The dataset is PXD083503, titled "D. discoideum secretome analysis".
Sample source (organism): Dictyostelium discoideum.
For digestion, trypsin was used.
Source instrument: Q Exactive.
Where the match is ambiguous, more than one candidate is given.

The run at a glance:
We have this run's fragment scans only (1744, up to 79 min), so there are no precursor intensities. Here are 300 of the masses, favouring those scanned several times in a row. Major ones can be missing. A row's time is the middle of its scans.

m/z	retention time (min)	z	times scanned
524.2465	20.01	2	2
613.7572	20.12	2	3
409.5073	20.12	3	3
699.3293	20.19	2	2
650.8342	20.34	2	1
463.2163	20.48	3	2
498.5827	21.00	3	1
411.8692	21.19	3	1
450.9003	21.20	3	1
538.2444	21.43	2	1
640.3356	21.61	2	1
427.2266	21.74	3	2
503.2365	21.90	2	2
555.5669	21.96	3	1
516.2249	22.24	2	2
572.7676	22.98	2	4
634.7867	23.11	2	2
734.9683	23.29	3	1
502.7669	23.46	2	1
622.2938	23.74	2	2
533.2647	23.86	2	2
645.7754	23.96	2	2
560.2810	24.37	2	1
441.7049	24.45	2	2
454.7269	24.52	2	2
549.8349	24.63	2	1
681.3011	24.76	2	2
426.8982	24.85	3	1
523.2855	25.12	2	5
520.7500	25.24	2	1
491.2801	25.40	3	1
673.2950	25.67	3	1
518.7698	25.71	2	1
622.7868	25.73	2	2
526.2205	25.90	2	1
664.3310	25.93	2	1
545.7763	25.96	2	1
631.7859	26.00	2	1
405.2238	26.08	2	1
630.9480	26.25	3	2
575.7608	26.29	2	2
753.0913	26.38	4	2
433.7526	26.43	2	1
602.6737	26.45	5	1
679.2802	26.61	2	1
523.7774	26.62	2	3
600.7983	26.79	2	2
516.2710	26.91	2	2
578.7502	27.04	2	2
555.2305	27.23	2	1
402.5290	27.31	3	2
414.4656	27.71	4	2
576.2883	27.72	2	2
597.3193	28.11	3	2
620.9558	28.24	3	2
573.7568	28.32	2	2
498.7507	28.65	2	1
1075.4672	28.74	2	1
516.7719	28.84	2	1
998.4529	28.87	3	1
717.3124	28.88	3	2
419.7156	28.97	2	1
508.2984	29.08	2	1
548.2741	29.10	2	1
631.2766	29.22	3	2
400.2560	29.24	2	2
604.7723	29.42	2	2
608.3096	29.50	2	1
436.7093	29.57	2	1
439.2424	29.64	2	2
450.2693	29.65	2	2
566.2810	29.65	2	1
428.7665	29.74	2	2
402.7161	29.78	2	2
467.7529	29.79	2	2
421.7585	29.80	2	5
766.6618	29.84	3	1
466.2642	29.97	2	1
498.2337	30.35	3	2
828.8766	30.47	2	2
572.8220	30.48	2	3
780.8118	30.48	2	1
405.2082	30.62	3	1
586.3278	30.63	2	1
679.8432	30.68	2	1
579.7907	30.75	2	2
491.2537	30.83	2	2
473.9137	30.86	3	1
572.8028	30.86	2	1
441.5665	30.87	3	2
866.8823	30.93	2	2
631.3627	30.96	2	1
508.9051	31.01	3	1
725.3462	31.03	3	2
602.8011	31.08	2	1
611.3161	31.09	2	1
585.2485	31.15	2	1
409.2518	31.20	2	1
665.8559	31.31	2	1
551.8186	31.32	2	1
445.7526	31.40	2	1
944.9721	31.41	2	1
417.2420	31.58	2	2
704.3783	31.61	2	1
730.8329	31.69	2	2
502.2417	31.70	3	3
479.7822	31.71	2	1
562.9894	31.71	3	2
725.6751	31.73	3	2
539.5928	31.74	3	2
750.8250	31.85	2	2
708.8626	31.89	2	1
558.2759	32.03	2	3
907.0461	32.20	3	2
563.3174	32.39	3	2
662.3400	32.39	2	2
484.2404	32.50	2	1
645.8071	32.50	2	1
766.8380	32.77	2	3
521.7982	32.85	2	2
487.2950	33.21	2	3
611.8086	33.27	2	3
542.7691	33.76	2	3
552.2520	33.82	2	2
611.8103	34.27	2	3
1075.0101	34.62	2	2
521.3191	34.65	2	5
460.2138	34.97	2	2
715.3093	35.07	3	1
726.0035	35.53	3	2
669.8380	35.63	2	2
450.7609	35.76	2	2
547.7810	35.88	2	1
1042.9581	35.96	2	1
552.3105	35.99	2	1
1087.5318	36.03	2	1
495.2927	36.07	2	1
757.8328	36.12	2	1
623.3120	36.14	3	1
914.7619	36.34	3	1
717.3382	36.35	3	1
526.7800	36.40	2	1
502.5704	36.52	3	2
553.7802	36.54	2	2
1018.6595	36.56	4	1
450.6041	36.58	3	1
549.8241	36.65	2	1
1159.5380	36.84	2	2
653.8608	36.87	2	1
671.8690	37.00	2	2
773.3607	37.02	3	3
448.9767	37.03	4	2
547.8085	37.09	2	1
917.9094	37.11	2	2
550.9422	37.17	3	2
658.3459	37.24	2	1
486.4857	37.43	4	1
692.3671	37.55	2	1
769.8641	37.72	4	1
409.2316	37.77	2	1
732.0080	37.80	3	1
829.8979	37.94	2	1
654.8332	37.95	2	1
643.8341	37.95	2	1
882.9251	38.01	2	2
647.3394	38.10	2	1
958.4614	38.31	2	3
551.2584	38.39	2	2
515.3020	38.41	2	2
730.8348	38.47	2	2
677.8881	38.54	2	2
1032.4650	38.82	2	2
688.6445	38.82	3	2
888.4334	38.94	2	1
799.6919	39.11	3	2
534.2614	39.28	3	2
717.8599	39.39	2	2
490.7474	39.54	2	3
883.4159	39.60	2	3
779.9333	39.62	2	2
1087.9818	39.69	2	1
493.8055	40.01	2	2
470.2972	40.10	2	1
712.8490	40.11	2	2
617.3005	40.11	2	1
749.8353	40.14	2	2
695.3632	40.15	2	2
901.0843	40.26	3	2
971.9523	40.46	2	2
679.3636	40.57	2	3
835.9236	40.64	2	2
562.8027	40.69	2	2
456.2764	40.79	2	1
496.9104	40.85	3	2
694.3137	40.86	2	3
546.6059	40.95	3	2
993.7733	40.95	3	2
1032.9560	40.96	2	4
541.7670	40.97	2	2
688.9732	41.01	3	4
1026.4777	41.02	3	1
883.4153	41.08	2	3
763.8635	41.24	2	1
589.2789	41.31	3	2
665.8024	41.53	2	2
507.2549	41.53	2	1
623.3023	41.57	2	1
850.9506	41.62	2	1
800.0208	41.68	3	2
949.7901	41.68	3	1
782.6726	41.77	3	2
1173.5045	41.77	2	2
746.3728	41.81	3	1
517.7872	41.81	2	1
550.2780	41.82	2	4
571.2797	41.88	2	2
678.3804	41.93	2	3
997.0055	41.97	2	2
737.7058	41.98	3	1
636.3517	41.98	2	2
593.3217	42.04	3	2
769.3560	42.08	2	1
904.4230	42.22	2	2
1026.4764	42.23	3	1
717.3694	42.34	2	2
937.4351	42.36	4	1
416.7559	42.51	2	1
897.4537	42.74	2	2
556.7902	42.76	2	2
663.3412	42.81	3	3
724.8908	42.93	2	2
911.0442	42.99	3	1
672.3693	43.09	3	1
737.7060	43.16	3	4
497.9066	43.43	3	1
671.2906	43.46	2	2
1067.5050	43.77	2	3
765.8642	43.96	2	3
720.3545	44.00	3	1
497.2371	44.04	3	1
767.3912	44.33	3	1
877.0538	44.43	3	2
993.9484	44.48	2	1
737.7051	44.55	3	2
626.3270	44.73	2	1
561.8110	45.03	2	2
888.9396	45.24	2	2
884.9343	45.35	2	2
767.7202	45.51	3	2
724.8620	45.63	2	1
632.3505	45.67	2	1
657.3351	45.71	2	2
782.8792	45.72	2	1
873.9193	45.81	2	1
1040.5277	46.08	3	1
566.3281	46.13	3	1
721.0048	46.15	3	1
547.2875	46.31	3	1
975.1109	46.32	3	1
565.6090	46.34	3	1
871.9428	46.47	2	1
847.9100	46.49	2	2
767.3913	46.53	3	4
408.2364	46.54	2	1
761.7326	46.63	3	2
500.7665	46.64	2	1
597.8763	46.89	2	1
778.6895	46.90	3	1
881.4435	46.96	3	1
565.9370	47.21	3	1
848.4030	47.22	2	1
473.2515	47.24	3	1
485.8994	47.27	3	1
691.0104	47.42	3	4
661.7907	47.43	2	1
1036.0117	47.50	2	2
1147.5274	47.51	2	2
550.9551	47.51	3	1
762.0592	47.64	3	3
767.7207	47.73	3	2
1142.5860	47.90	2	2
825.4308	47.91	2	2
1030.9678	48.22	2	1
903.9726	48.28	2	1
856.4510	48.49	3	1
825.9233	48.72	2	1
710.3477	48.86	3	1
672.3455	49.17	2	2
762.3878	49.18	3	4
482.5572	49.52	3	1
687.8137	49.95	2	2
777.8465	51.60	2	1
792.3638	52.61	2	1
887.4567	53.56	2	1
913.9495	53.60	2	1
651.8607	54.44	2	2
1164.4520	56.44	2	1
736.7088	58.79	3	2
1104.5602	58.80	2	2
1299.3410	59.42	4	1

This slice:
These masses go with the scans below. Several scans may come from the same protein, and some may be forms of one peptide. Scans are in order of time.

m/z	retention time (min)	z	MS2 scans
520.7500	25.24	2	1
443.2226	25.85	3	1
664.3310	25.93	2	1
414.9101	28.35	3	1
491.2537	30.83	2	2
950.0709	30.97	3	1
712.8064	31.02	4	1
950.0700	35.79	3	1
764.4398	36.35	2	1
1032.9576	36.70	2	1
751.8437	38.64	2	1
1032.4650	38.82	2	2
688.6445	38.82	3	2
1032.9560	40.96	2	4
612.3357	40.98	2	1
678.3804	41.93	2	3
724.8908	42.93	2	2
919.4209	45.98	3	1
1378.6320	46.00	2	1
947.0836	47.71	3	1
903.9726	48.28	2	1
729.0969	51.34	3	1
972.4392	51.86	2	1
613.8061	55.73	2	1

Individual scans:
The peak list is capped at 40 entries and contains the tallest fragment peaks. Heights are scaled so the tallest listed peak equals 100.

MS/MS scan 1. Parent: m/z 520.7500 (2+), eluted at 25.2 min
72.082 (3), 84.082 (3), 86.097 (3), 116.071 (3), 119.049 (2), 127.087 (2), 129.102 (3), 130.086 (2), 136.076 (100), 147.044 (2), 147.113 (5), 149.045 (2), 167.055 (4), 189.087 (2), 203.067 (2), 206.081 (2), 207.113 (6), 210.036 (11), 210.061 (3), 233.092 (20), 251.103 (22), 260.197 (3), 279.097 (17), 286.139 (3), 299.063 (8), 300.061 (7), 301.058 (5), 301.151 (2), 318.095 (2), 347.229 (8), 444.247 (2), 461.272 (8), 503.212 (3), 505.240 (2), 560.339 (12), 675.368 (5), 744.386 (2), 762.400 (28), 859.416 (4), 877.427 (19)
Top hit: YDSDVNSLK
Est. probability: 99%
Identified fragments: 147.11 y(1), 260.20 y(2), 347.23 y(3), 461.27 y(4), 560.34 y(5), 675.37 y(6), 762.40 y(7), 877.43 y(8), 279.10 b(2), 129.10 y(1)-H2O, 130.09 y(1)-NH3, 444.25 y(4)-NH3, 744.39 y(7)-H2O, 859.42 y(8)-H2O, 251.10 a(2), 203.07 internal-DS, 301.15 internal-VNS, 318.10 internal-DSD, 72.08 imm. V, 84.08 imm. K-NH3, 86.10 imm. L/I, 136.08 imm. Y

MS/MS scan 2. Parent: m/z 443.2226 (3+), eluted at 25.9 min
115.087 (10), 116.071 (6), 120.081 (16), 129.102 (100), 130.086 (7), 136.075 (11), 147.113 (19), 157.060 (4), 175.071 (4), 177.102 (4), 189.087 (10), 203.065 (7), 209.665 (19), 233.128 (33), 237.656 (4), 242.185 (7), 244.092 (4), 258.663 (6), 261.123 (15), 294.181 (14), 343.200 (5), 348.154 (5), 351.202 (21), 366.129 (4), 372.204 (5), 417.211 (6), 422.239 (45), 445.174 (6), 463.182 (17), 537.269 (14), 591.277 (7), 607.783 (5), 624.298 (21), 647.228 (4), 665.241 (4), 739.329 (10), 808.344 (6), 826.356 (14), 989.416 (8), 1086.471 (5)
Top hit: LKPYSDSDAGFK
Est. probability: 99%
Identified fragments: 147.11 y(1), 294.18 y(2), 351.20 y(3), 422.24 y(4), 537.27 y(5), 624.30 y(6), 739.33 y(7), 826.36 y(8), 989.42 y(9), 1086.47 y(10), 607.78 y(11) 2+, 242.19 b(2), 591.28 b(11) 2+, 129.10 y(1)-H2O, 130.09 y(1)-NH3, 808.34 y(8)-H2O, 175.07 internal-SD-CO, 203.07 internal-SD, 233.13 internal-PY-CO, 244.09 internal-DAG, 261.12 internal-PY, 348.15 internal-PYS, 366.13 internal-YSD, 463.18 internal-PYSD, 665.24 internal-PYSDSD, 120.08 imm. F, 136.08 imm. Y

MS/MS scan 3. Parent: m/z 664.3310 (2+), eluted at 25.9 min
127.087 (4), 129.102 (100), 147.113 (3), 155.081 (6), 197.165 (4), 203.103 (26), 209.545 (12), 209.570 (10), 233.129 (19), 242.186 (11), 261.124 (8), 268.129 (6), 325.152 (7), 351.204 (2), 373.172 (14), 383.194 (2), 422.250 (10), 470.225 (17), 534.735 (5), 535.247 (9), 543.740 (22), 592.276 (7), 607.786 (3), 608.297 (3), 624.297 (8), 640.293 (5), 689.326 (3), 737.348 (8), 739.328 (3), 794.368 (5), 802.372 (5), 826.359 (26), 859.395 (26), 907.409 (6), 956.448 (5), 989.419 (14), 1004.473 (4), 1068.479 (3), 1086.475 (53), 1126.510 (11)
Same neutral mass as scan 2, at another charge and at about the same time. Shared peaks include that scan's y(1), y(3), y(6), y(7), y(8), y(9), y(10) and y(11) 2+.
Top hit: LKPYSDSDAGFK
Est. probability: 99%
Identified fragments: 147.11 y(1), 351.20 y(3), 624.30 y(6), 739.33 y(7), 826.36 y(8), 989.42 y(9), 1086.48 y(10), 543.74 y(10) 2+, 607.79 y(11) 2+, 242.19 b(2), 129.10 y(1)-H2O, 1068.48 y(10)-H2O, 534.74 y(10)-H2O 2+

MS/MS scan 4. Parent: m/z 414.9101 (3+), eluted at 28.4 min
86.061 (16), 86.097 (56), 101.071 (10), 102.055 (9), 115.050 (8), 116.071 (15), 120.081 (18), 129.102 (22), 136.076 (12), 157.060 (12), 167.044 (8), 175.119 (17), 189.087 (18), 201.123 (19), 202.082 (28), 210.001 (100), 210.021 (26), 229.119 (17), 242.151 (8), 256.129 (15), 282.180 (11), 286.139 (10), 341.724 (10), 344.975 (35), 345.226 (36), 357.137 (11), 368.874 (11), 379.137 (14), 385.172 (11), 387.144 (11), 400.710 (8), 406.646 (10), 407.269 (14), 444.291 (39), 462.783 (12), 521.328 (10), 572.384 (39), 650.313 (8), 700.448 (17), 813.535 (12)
Top hit: SNVELQKVGLR
Est. probability: 99%
Identified fragments: 175.12 y(1), 345.23 y(3), 444.29 y(4), 572.38 y(5), 700.45 y(6), 813.54 y(7), 407.27 y(7) 2+, 521.33 y(9) 2+, 202.08 b(2), 462.78 y(8)-H2O 2+, 86.10 imm. L/I, 101.07 imm. Q, 102.06 imm. E

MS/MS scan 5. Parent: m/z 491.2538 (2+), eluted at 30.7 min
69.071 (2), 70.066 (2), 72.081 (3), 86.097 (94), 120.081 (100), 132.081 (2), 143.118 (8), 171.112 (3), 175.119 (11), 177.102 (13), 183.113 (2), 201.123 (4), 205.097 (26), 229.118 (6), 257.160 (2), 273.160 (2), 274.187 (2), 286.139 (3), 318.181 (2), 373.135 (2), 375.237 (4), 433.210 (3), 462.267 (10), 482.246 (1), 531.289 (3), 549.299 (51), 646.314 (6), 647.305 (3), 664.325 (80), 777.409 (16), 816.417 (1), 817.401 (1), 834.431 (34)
Top hit: FGIDSSTVR
Est. probability: 99%
Identified fragments: 175.12 y(1), 274.19 y(2), 375.24 y(3), 462.27 y(4), 549.30 y(5), 664.33 y(6), 777.41 y(7), 834.43 y(8), 205.10 b(2), 318.18 b(3), 433.21 b(4), 257.16 y(2)-NH3, 531.29 y(5)-H2O, 646.31 y(6)-H2O, 647.31 y(6)-NH3, 816.42 y(8)-H2O, 817.40 y(8)-NH3, 177.10 a(2), 482.25 precursor-H2O 2+, 143.12 internal-GI-CO, 171.11 internal-GI, 183.11 internal-TV-H2O, 201.12 internal-TV, 229.12 internal-ID, 286.14 internal-GID, 72.08 imm. V, 86.10 imm. L/I, 120.08 imm. F

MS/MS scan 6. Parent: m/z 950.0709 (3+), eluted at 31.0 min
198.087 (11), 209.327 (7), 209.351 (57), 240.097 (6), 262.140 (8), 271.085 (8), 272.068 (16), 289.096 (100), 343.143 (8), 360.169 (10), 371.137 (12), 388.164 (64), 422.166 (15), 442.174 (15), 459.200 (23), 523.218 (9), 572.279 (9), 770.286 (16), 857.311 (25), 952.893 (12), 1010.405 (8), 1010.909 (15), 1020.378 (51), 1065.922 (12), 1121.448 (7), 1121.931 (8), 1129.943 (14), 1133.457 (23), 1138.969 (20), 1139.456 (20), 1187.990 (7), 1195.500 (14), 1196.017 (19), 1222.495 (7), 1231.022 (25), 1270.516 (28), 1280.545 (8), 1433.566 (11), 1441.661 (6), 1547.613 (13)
Top hit: C[Carbamidomethyl]QVALEQDTQQNYHIYSSC[Carbamidomethyl]TC[Carbamidomethyl]DK
Est. probability: 99%
Identified fragments: 262.14 y(2), 422.17 y(3), 523.22 y(4), 770.29 y(6), 857.31 y(7), 1020.38 y(8), 1133.46 y(9), 1270.52 y(10), 1433.57 y(11), 1547.61 y(12), 952.89 y(15) 2+, 1010.41 y(16) 2+, 1138.97 y(18) 2+, 1195.50 y(19) 2+, 1231.02 y(20) 2+, 1280.55 y(21) 2+, 289.10 b(2), 388.16 b(3), 459.20 b(4), 572.28 b(5), 1065.92 y(17)-NH3 2+, 1129.94 y(18)-H2O 2+, 1222.50 y(20)-NH3 2+, 271.09 b(2)-H2O, 272.07 b(2)-NH3, 371.14 b(3)-NH3, 442.17 b(4)-NH3, 360.17 a(3), 1010.91 y(16) 2+ isotope

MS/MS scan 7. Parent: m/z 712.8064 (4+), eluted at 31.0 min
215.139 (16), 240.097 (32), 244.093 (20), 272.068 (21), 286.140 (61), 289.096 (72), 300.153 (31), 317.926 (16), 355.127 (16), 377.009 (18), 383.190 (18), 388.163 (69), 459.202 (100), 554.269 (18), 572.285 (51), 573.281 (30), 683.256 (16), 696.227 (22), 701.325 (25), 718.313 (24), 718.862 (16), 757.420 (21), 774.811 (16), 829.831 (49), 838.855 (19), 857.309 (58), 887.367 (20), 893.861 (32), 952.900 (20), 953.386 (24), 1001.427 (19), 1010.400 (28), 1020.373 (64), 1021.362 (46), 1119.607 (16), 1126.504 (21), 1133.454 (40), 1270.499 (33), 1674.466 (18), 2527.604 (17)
The same neutral mass as scan 6, in a different charge state and at about the same time. The peaks in common include scan 6's b(4), b(5), y(7), y(8), y(9), y(10), y(15) 2+ and y(16) 2+.
Top hit: C[Carbamidomethyl]QVALEQDTQQNYHIYSSC[Carbamidomethyl]TC[Carbamidomethyl]DK
Est. probability: 99%
Identified fragments: 683.26 y(5), 857.31 y(7), 1020.37 y(8), 1133.45 y(9), 1270.50 y(10), 952.90 y(15) 2+, 1010.40 y(16) 2+, 289.10 b(2), 388.16 b(3), 459.20 b(4), 572.29 b(5), 701.33 b(6), 829.83 y(13)-NH3 2+, 893.86 y(14)-NH3 2+, 272.07 b(2)-NH3, 554.27 b(5)-H2O, 244.09 internal-QD

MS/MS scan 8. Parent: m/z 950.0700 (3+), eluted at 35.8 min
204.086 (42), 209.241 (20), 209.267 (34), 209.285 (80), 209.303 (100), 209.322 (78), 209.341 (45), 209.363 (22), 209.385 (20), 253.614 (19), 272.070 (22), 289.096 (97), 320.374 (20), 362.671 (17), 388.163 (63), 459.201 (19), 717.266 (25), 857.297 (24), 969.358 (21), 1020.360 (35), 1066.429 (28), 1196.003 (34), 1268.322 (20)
The same precursor as scan 6, but 5 min later. Recurring here: that scan's b(2), b(3), b(4), y(7) and y(8).
Top hit: C[Carbamidomethyl]QVALEQDTQQNYHIYSSC[Carbamidomethyl]TC[Carbamidomethyl]DK
Est. probability: 60%
Identified fragments: 857.30 y(7), 1020.36 y(8), 289.10 b(2), 388.16 b(3), 459.20 b(4), 272.07 b(2)-NH3

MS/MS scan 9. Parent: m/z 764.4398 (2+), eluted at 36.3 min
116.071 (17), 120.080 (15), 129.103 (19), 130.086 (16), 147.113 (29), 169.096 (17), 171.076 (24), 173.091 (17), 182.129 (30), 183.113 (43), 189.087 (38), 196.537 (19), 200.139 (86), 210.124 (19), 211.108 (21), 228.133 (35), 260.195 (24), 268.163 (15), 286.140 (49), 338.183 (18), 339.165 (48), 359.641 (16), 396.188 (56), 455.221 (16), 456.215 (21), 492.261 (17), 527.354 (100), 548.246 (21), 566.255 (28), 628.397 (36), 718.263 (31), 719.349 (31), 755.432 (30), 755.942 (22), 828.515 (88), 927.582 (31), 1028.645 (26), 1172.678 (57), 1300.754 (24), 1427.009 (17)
Top hit: QVQGSTVSITPAVIK
Est. probability: 99%
Identified fragments: 147.11 y(1), 260.20 y(2), 527.35 y(5), 628.40 y(6), 828.52 y(8), 927.58 y(9), 1028.65 y(10), 1172.68 y(12), 1300.75 y(13), 228.13 b(2), 129.10 y(1)-H2O, 130.09 y(1)-NH3, 210.12 b(2)-H2O, 211.11 b(2)-NH3, 338.18 b(3)-H2O, 339.17 b(3)-NH3, 396.19 b(4)-NH3, 200.14 a(2), 755.43 precursor-H2O 2+, 755.94 precursor-NH3 2+, 169.10 internal-PA, 171.08 internal-ST-H2O, 189.09 internal-ST, 268.16 internal-PAV

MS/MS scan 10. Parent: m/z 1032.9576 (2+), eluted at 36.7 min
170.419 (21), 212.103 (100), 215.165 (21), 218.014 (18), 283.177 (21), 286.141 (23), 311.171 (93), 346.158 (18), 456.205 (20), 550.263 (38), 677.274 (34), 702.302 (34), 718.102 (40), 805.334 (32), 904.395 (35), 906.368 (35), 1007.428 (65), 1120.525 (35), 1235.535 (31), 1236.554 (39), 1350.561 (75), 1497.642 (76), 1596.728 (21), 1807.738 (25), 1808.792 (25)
Top hit: EQPNVFN[Deamidated]DITTGANNC[Carbamidomethyl]NR
Est. probability: 99%
Identified fragments: 677.27 y(5), 805.33 y(7), 906.37 y(8), 1007.43 y(9), 1120.53 y(10), 1235.54 y(11), 1350.56 y(12), 1497.64 y(13), 1596.73 y(14), 904.40 y(16) 2+, 550.26 b(5)-H2O, 212.10 internal-PN, 311.17 internal-PNV

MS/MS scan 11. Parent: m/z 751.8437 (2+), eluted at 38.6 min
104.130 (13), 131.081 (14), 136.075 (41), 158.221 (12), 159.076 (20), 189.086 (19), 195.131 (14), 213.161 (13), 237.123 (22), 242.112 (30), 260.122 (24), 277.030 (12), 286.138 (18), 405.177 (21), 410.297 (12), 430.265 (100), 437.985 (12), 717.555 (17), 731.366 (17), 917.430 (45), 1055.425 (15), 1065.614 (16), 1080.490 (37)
Top hit: SATYYGEWDPSVK
Est. probability: 99%
Identified fragments: 430.27 y(4), 731.37 y(6), 917.43 y(8), 1080.49 y(9), 159.08 b(2), 260.12 b(3), 242.11 b(3)-H2O, 405.18 b(4)-H2O, 131.08 a(2), 136.08 imm. Y

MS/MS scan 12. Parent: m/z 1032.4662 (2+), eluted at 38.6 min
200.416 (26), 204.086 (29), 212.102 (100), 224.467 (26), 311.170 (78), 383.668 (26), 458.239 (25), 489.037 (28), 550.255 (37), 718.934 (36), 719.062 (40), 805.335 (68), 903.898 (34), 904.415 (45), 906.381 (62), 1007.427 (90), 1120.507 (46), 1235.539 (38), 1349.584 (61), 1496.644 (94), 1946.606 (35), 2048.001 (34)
Compared with scan 10, this peptide measures about 0.98 Da lighter. The peaks in common include scan 10's y(7), y(8), y(9), y(10) and y(11). Moved by the same mass, divided by the ion's charge: scan 10's y(12) to 1349.58, y(13) to 1496.64, y(16) 2+ to 903.90.
Top hit: EQPNVFNDITTGANNC[Carbamidomethyl]NR
Est. probability: 90%
Identified fragments: 805.34 y(7), 906.38 y(8), 1007.43 y(9), 1120.51 y(10), 1235.54 y(11), 1349.58 y(12), 1496.64 y(13), 903.90 y(16) 2+, 550.26 b(5)-H2O, 212.10 internal-PN, 311.17 internal-PNV, 458.24 internal-PNVF

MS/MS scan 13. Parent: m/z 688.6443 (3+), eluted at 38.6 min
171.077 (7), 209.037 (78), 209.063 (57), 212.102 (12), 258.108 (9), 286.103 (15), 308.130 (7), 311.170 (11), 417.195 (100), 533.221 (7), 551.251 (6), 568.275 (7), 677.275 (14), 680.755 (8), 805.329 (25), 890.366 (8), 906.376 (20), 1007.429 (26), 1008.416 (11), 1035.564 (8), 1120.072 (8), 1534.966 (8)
The same neutral mass as scan 12, at another charge and at about the same time. Recurring here: scan 12's y(7), y(8) and y(9).
Top hit: EQPNVFNDITTGANNC[Carbamidomethyl]NR
Est. probability: 90%
Identified fragments: 677.28 y(5), 805.33 y(7), 906.38 y(8), 1007.43 y(9), 258.11 b(2), 568.28 b(5), 551.25 b(5)-NH3, 311.17 internal-PNV

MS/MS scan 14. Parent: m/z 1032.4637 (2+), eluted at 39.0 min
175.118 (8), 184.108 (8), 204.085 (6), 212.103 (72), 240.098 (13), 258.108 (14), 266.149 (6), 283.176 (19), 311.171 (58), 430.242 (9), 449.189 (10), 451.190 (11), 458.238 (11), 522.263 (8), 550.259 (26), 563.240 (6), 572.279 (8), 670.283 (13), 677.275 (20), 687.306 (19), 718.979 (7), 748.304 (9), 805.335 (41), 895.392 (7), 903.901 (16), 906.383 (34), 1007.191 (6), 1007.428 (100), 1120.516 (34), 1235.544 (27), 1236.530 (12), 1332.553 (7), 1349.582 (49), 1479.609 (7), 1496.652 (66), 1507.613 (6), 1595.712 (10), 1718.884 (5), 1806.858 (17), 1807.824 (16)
The same neutral mass as scan 13, at another charge and at about the same time. Shared peaks include that scan's b(2), y(5), y(7), y(8) and y(9).
Top hit: EQPNVFNDITTGANNC[Carbamidomethyl]NR
Est. probability: 99%
Identified fragments: 175.12 y(1), 449.19 y(3), 563.24 y(4), 677.28 y(5), 805.34 y(7), 906.38 y(8), 1007.43 y(9), 1120.52 y(10), 1235.54 y(11), 1349.58 y(12), 1496.65 y(13), 1595.71 y(14), 903.90 y(16) 2+, 258.11 b(2), 1332.55 y(12)-NH3, 1479.61 y(13)-NH3, 895.39 y(16)-NH3 2+, 240.10 b(2)-H2O, 451.19 b(4)-H2O, 550.26 b(5)-H2O, 184.11 internal-PN-CO, 212.10 internal-PN, 311.17 internal-PNV, 458.24 internal-PNVF, 572.28 internal-PNVFN, 687.31 internal-PNVFND

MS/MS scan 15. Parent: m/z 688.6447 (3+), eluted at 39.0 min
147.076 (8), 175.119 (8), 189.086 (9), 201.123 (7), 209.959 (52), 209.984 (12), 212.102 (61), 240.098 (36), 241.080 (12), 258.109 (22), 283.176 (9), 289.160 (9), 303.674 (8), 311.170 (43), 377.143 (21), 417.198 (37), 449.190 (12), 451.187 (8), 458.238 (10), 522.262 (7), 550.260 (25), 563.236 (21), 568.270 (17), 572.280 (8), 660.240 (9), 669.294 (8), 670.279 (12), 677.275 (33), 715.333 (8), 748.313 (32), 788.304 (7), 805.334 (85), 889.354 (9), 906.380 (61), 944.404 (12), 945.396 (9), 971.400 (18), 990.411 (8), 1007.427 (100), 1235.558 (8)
Same neutral mass as scan 14, in a different charge state and at about the same time. The peaks in common include scan 14's b(2), y(1), y(3), y(4), y(5), y(7), y(8) and y(9).
Top hit: EQPNVFNDITTGANNC[Carbamidomethyl]NR
Est. probability: 99%
Identified fragments: 175.12 y(1), 289.16 y(2), 449.19 y(3), 563.24 y(4), 677.28 y(5), 748.31 y(6), 805.33 y(7), 906.38 y(8), 1007.43 y(9), 258.11 b(2), 568.27 b(5), 715.33 b(6), 944.40 b(8), 660.24 y(5)-NH3, 788.30 y(7)-NH3, 889.35 y(8)-NH3, 990.41 y(9)-NH3, 240.10 b(2)-H2O, 241.08 b(2)-NH3, 451.19 b(4)-H2O, 550.26 b(5)-H2O, 212.10 internal-PN, 311.17 internal-PNV, 377.14 internal-FND, 458.24 internal-PNVF, 572.28 internal-PNVFN

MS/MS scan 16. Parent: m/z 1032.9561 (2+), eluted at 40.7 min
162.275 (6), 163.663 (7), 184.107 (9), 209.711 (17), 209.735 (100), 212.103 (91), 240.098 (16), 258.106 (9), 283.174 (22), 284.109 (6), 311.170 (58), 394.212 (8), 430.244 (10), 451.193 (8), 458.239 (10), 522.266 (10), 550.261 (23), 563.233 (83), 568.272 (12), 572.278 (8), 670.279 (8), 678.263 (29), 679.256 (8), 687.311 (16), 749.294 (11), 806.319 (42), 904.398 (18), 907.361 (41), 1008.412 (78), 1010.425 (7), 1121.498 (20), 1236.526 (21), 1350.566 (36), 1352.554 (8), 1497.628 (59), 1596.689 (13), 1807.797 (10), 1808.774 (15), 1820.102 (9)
The same precursor as scan 10, but 4 min later. A modification may sit on another residue here, which would move the fragments between the two sites. The peaks in common include that scan's y(12), y(13) and y(16) 2+.
Top hit: EQPNVFNDITTGAN[Deamidated]NC[Carbamidomethyl]NR
Est. probability: 95%
Identified fragments: 563.23 y(4), 678.26 y(5), 749.29 y(6), 806.32 y(7), 907.36 y(8), 1008.41 y(9), 1121.50 y(10), 1236.53 y(11), 1350.57 y(12), 1497.63 y(13), 1596.69 y(14), 1807.80 y(16), 904.40 y(16) 2+, 258.11 b(2), 568.27 b(5), 240.10 b(2)-H2O, 451.19 b(4)-H2O, 550.26 b(5)-H2O, 184.11 internal-PN-CO, 212.10 internal-PN, 311.17 internal-PNV, 458.24 internal-PNVF, 572.28 internal-PNVFN, 687.31 internal-PNVFND

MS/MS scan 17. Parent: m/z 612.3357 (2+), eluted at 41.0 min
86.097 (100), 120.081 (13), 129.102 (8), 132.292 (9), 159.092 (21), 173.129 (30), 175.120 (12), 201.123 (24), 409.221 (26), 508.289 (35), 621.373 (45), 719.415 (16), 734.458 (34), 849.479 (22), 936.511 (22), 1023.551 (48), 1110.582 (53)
Top hit: ISSSDILVAYR
Est. probability: 99%
Identified fragments: 175.12 y(1), 409.22 y(3), 508.29 y(4), 621.37 y(5), 734.46 y(6), 849.48 y(7), 936.51 y(8), 1023.55 y(9), 1110.58 y(10), 201.12 b(2), 173.13 a(2), 86.10 imm. L/I

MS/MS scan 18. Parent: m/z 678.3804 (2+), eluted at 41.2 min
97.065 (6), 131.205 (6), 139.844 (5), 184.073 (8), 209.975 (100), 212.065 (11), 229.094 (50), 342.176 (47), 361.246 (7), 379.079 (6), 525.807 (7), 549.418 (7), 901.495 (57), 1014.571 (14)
Top hit: GIGGGIELTISPNK
Est. probability: 60%
Identified fragments: 901.50 y(8), 1014.57 y(9), 342.18 b(5)

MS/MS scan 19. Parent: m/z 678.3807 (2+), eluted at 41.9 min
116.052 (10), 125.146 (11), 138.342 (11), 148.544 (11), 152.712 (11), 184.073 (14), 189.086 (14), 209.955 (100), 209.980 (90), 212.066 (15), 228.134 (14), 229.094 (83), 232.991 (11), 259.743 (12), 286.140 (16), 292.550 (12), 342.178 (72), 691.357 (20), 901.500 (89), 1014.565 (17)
Top hit: GIGGGIELTISPNK
Est. probability: 60%
Identified fragments: 901.50 y(8), 1014.57 y(9), 228.13 b(3), 342.18 b(5)

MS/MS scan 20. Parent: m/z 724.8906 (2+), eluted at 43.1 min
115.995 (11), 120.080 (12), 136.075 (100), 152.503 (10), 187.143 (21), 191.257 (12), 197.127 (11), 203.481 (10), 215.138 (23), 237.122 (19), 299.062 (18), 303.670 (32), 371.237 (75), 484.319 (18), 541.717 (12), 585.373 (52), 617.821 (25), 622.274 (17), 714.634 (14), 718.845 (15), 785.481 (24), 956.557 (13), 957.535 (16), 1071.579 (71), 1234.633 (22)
Top hit: no peptide assigned

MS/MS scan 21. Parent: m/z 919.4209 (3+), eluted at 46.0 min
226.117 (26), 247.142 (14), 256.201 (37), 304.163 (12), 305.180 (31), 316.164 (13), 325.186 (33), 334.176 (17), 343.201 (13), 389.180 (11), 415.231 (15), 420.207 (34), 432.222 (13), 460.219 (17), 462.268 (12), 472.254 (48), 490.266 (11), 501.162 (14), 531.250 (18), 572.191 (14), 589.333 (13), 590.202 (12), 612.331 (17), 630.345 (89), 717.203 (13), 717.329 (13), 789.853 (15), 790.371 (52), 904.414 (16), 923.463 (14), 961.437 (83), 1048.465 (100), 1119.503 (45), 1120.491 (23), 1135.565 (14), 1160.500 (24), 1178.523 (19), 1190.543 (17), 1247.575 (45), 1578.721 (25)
Top hit: GVSVFVSSGDDGAPSFGAASGNC[Carbamidomethyl]PIDGTK
Est. probability: 99%
Identified fragments: 305.18 y(3), 420.21 y(4), 630.35 y(6), 790.37 y(7), 904.41 y(8), 961.44 y(9), 1048.47 y(10), 1119.50 y(11), 1190.54 y(12), 1247.58 y(13), 1578.72 y(16), 789.85 y(16) 2+, 343.20 b(4), 490.27 b(5), 589.33 b(6), 1178.52 b(13), 612.33 y(6)-H2O, 226.12 b(3)-H2O, 325.19 b(4)-H2O, 472.25 b(5)-H2O, 1160.50 b(13)-H2O, 462.27 a(5), 247.14 internal-VF, 316.16 internal-SVF-H2O, 334.18 internal-SVF, 389.18 internal-PSFG, 460.22 internal-PSFGA, 531.25 internal-PSFGAA

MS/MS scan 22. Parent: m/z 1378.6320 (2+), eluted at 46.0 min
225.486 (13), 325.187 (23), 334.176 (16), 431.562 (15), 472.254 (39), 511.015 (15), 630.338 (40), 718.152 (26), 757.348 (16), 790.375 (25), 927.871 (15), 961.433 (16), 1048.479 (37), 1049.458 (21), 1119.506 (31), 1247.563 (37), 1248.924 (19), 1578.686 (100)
Same neutral mass as scan 21, at another charge and at about the same time. Recurring here: that scan's y(6), y(7), y(9), y(10), y(11) and y(13).
Top hit: GVSVFVSSGDDGAPSFGAASGNC[Carbamidomethyl]PIDGTK
Est. probability: 60%
Identified fragments: 630.34 y(6), 790.38 y(7), 961.43 y(9), 1048.48 y(10), 1119.51 y(11), 1247.56 y(13), 325.19 b(4)-H2O, 472.25 b(5)-H2O, 334.18 internal-SVF

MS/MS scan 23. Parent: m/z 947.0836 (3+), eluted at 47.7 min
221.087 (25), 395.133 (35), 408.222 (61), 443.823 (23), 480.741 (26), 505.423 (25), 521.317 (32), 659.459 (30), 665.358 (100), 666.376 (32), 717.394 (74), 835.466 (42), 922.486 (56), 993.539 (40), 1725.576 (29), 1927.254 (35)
Top hit: AYC[Carbamidomethyl]C[Carbamidomethyl]QYGYTATTGYDAASGLGSINFK
Est. probability: 90%
Identified fragments: 408.22 y(3), 521.32 y(4), 665.36 y(6), 835.47 y(8), 922.49 y(9), 993.54 y(10), 395.13 b(3)

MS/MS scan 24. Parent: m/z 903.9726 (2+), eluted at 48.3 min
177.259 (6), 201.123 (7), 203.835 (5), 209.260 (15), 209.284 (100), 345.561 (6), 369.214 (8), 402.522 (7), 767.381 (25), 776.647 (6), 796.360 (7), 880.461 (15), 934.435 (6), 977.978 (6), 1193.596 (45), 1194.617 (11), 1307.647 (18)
Top hit: ISISVNPTDIPQYGFR
Est. probability: 90%
Identified fragments: 767.38 y(6), 880.46 y(7), 1193.60 y(10), 1307.65 y(11), 201.12 b(2)

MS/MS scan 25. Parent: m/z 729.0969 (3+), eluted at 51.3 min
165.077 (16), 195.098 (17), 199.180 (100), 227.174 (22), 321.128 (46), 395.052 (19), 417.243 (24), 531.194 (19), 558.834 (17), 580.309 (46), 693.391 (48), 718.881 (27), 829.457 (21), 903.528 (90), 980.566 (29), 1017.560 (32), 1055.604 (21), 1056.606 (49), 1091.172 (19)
Top hit: LIGAGKPTLGFLNPLLYQAAK
Est. probability: 90%
Identified fragments: 417.24 y(4), 580.31 y(5), 693.39 y(6), 903.53 y(8), 1017.56 y(9), 227.17 b(2), 1055.60 b(11), 199.18 a(2)

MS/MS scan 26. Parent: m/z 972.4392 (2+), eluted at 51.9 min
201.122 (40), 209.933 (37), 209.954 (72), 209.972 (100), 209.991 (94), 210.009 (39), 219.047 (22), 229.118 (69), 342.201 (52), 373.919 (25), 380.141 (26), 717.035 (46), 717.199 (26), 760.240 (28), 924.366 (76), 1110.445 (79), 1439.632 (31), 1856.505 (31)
Top hit: DLIYTDIWGDC[Carbamidomethyl]TGSAEK
Est. probability: 90%
Identified fragments: 924.37 y(9), 1110.45 y(10), 229.12 b(2), 342.20 b(3), 201.12 a(2), 380.14 internal-YTD

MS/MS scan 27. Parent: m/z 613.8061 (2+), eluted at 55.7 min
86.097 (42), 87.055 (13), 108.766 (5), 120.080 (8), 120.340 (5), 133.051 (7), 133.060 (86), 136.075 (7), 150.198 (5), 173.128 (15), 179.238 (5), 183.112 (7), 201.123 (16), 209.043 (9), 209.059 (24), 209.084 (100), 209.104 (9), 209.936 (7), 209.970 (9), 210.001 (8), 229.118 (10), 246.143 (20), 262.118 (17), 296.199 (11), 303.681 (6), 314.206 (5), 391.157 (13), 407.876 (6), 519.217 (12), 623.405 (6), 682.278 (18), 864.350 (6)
Top hit: NFEQYVLSLN
Est. probability: 99%
Identified fragments: 133.06 y(1), 246.14 y(2), 262.12 b(2), 391.16 b(3), 519.22 b(4), 682.28 b(5), 229.12 y(2)-NH3, 87.06 a(1), 173.13 internal-LS-CO, 183.11 internal-LS-H2O, 201.12 internal-LS, 314.21 internal-LSL, 86.10 imm. L/I, 120.08 imm. F, 136.08 imm. Y

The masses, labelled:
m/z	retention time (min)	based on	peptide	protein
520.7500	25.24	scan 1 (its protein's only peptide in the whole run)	YDSDVNSLK	Uncharacterized protein (Q55CT9) (rests on one peptide)
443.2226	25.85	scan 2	LKPYSDSDAGFK	V4-7
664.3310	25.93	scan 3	LKPYSDSDAGFK	V4-7
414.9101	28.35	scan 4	SNVELQKVGLR	V4-7
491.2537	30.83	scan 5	FGIDSSTVR	V4-7
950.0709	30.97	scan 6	C[Carbamidomethyl]QVALEQDTQQNYHIYSSC[Carbamidomethyl]TC[Carbamidomethyl]DK	V4-7
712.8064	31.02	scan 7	C[Carbamidomethyl]QVALEQDTQQNYHIYSSC[Carbamidomethyl]TC[Carbamidomethyl]DK	V4-7
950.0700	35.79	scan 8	C[Carbamidomethyl]QVALEQDTQQNYHIYSSC[Carbamidomethyl]TC[Carbamidomethyl]DK (uncertain)	V4-7, if the peptide is right
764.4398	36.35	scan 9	QVQGSTVSITPAVIK	V4-7
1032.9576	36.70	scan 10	EQPNVFN[Deamidated]DITTGANNC[Carbamidomethyl]NR	V4-7
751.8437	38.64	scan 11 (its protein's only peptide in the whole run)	SATYYGEWDPSVK	Uncharacterized protein (Q54P96) (rests on one peptide)
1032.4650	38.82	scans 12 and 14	EQPNVFNDITTGANNC[Carbamidomethyl]NR	V4-7
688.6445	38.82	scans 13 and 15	EQPNVFNDITTGANNC[Carbamidomethyl]NR	V4-7
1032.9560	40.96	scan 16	EQPNVFNDITTGAN[Deamidated]NC[Carbamidomethyl]NR	V4-7
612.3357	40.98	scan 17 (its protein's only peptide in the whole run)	ISSSDILVAYR	Uncharacterized protein (Q55GT0) (rests on one peptide)
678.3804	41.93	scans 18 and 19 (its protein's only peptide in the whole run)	GIGGGIELTISPNK (uncertain)	SH2 domain-containing protein (Q54XJ7), if the peptide is right (rests on one peptide)
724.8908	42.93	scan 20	not assigned	-
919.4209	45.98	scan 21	GVSVFVSSGDDGAPSFGAASGNC[Carbamidomethyl]PIDGTK	V4-7
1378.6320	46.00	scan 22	GVSVFVSSGDDGAPSFGAASGNC[Carbamidomethyl]PIDGTK (uncertain)	V4-7, if the peptide is right
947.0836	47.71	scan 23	AYC[Carbamidomethyl]C[Carbamidomethyl]QYGYTATTGYDAASGLGSINFK	V4-7
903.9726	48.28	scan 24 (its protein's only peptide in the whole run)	ISISVNPTDIPQYGFR	Uncharacterized protein (Q54CY6) (rests on one peptide)
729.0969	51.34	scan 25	LIGAGKPTLGFLNPLLYQAAK	V4-7
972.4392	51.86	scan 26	DLIYTDIWGDC[Carbamidomethyl]TGSAEK	Uncharacterized protein (Q54X38)
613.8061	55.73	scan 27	NFEQYVLSLN	V4-7

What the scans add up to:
- Scans 2, 3, 4, 5, 6, 7, 9, 10, 12, 13, 14, 15, 16, 21, 23, 25 and 27: 10 peptides of Peptidase S8 and S53 domain-containing protein (V4-7, Q54TD0). These scans cover residues 194-208, 247-255, 349-388, 450-484 and 628-702 of its 702 residues. Scans 8 and 22 may belong here too.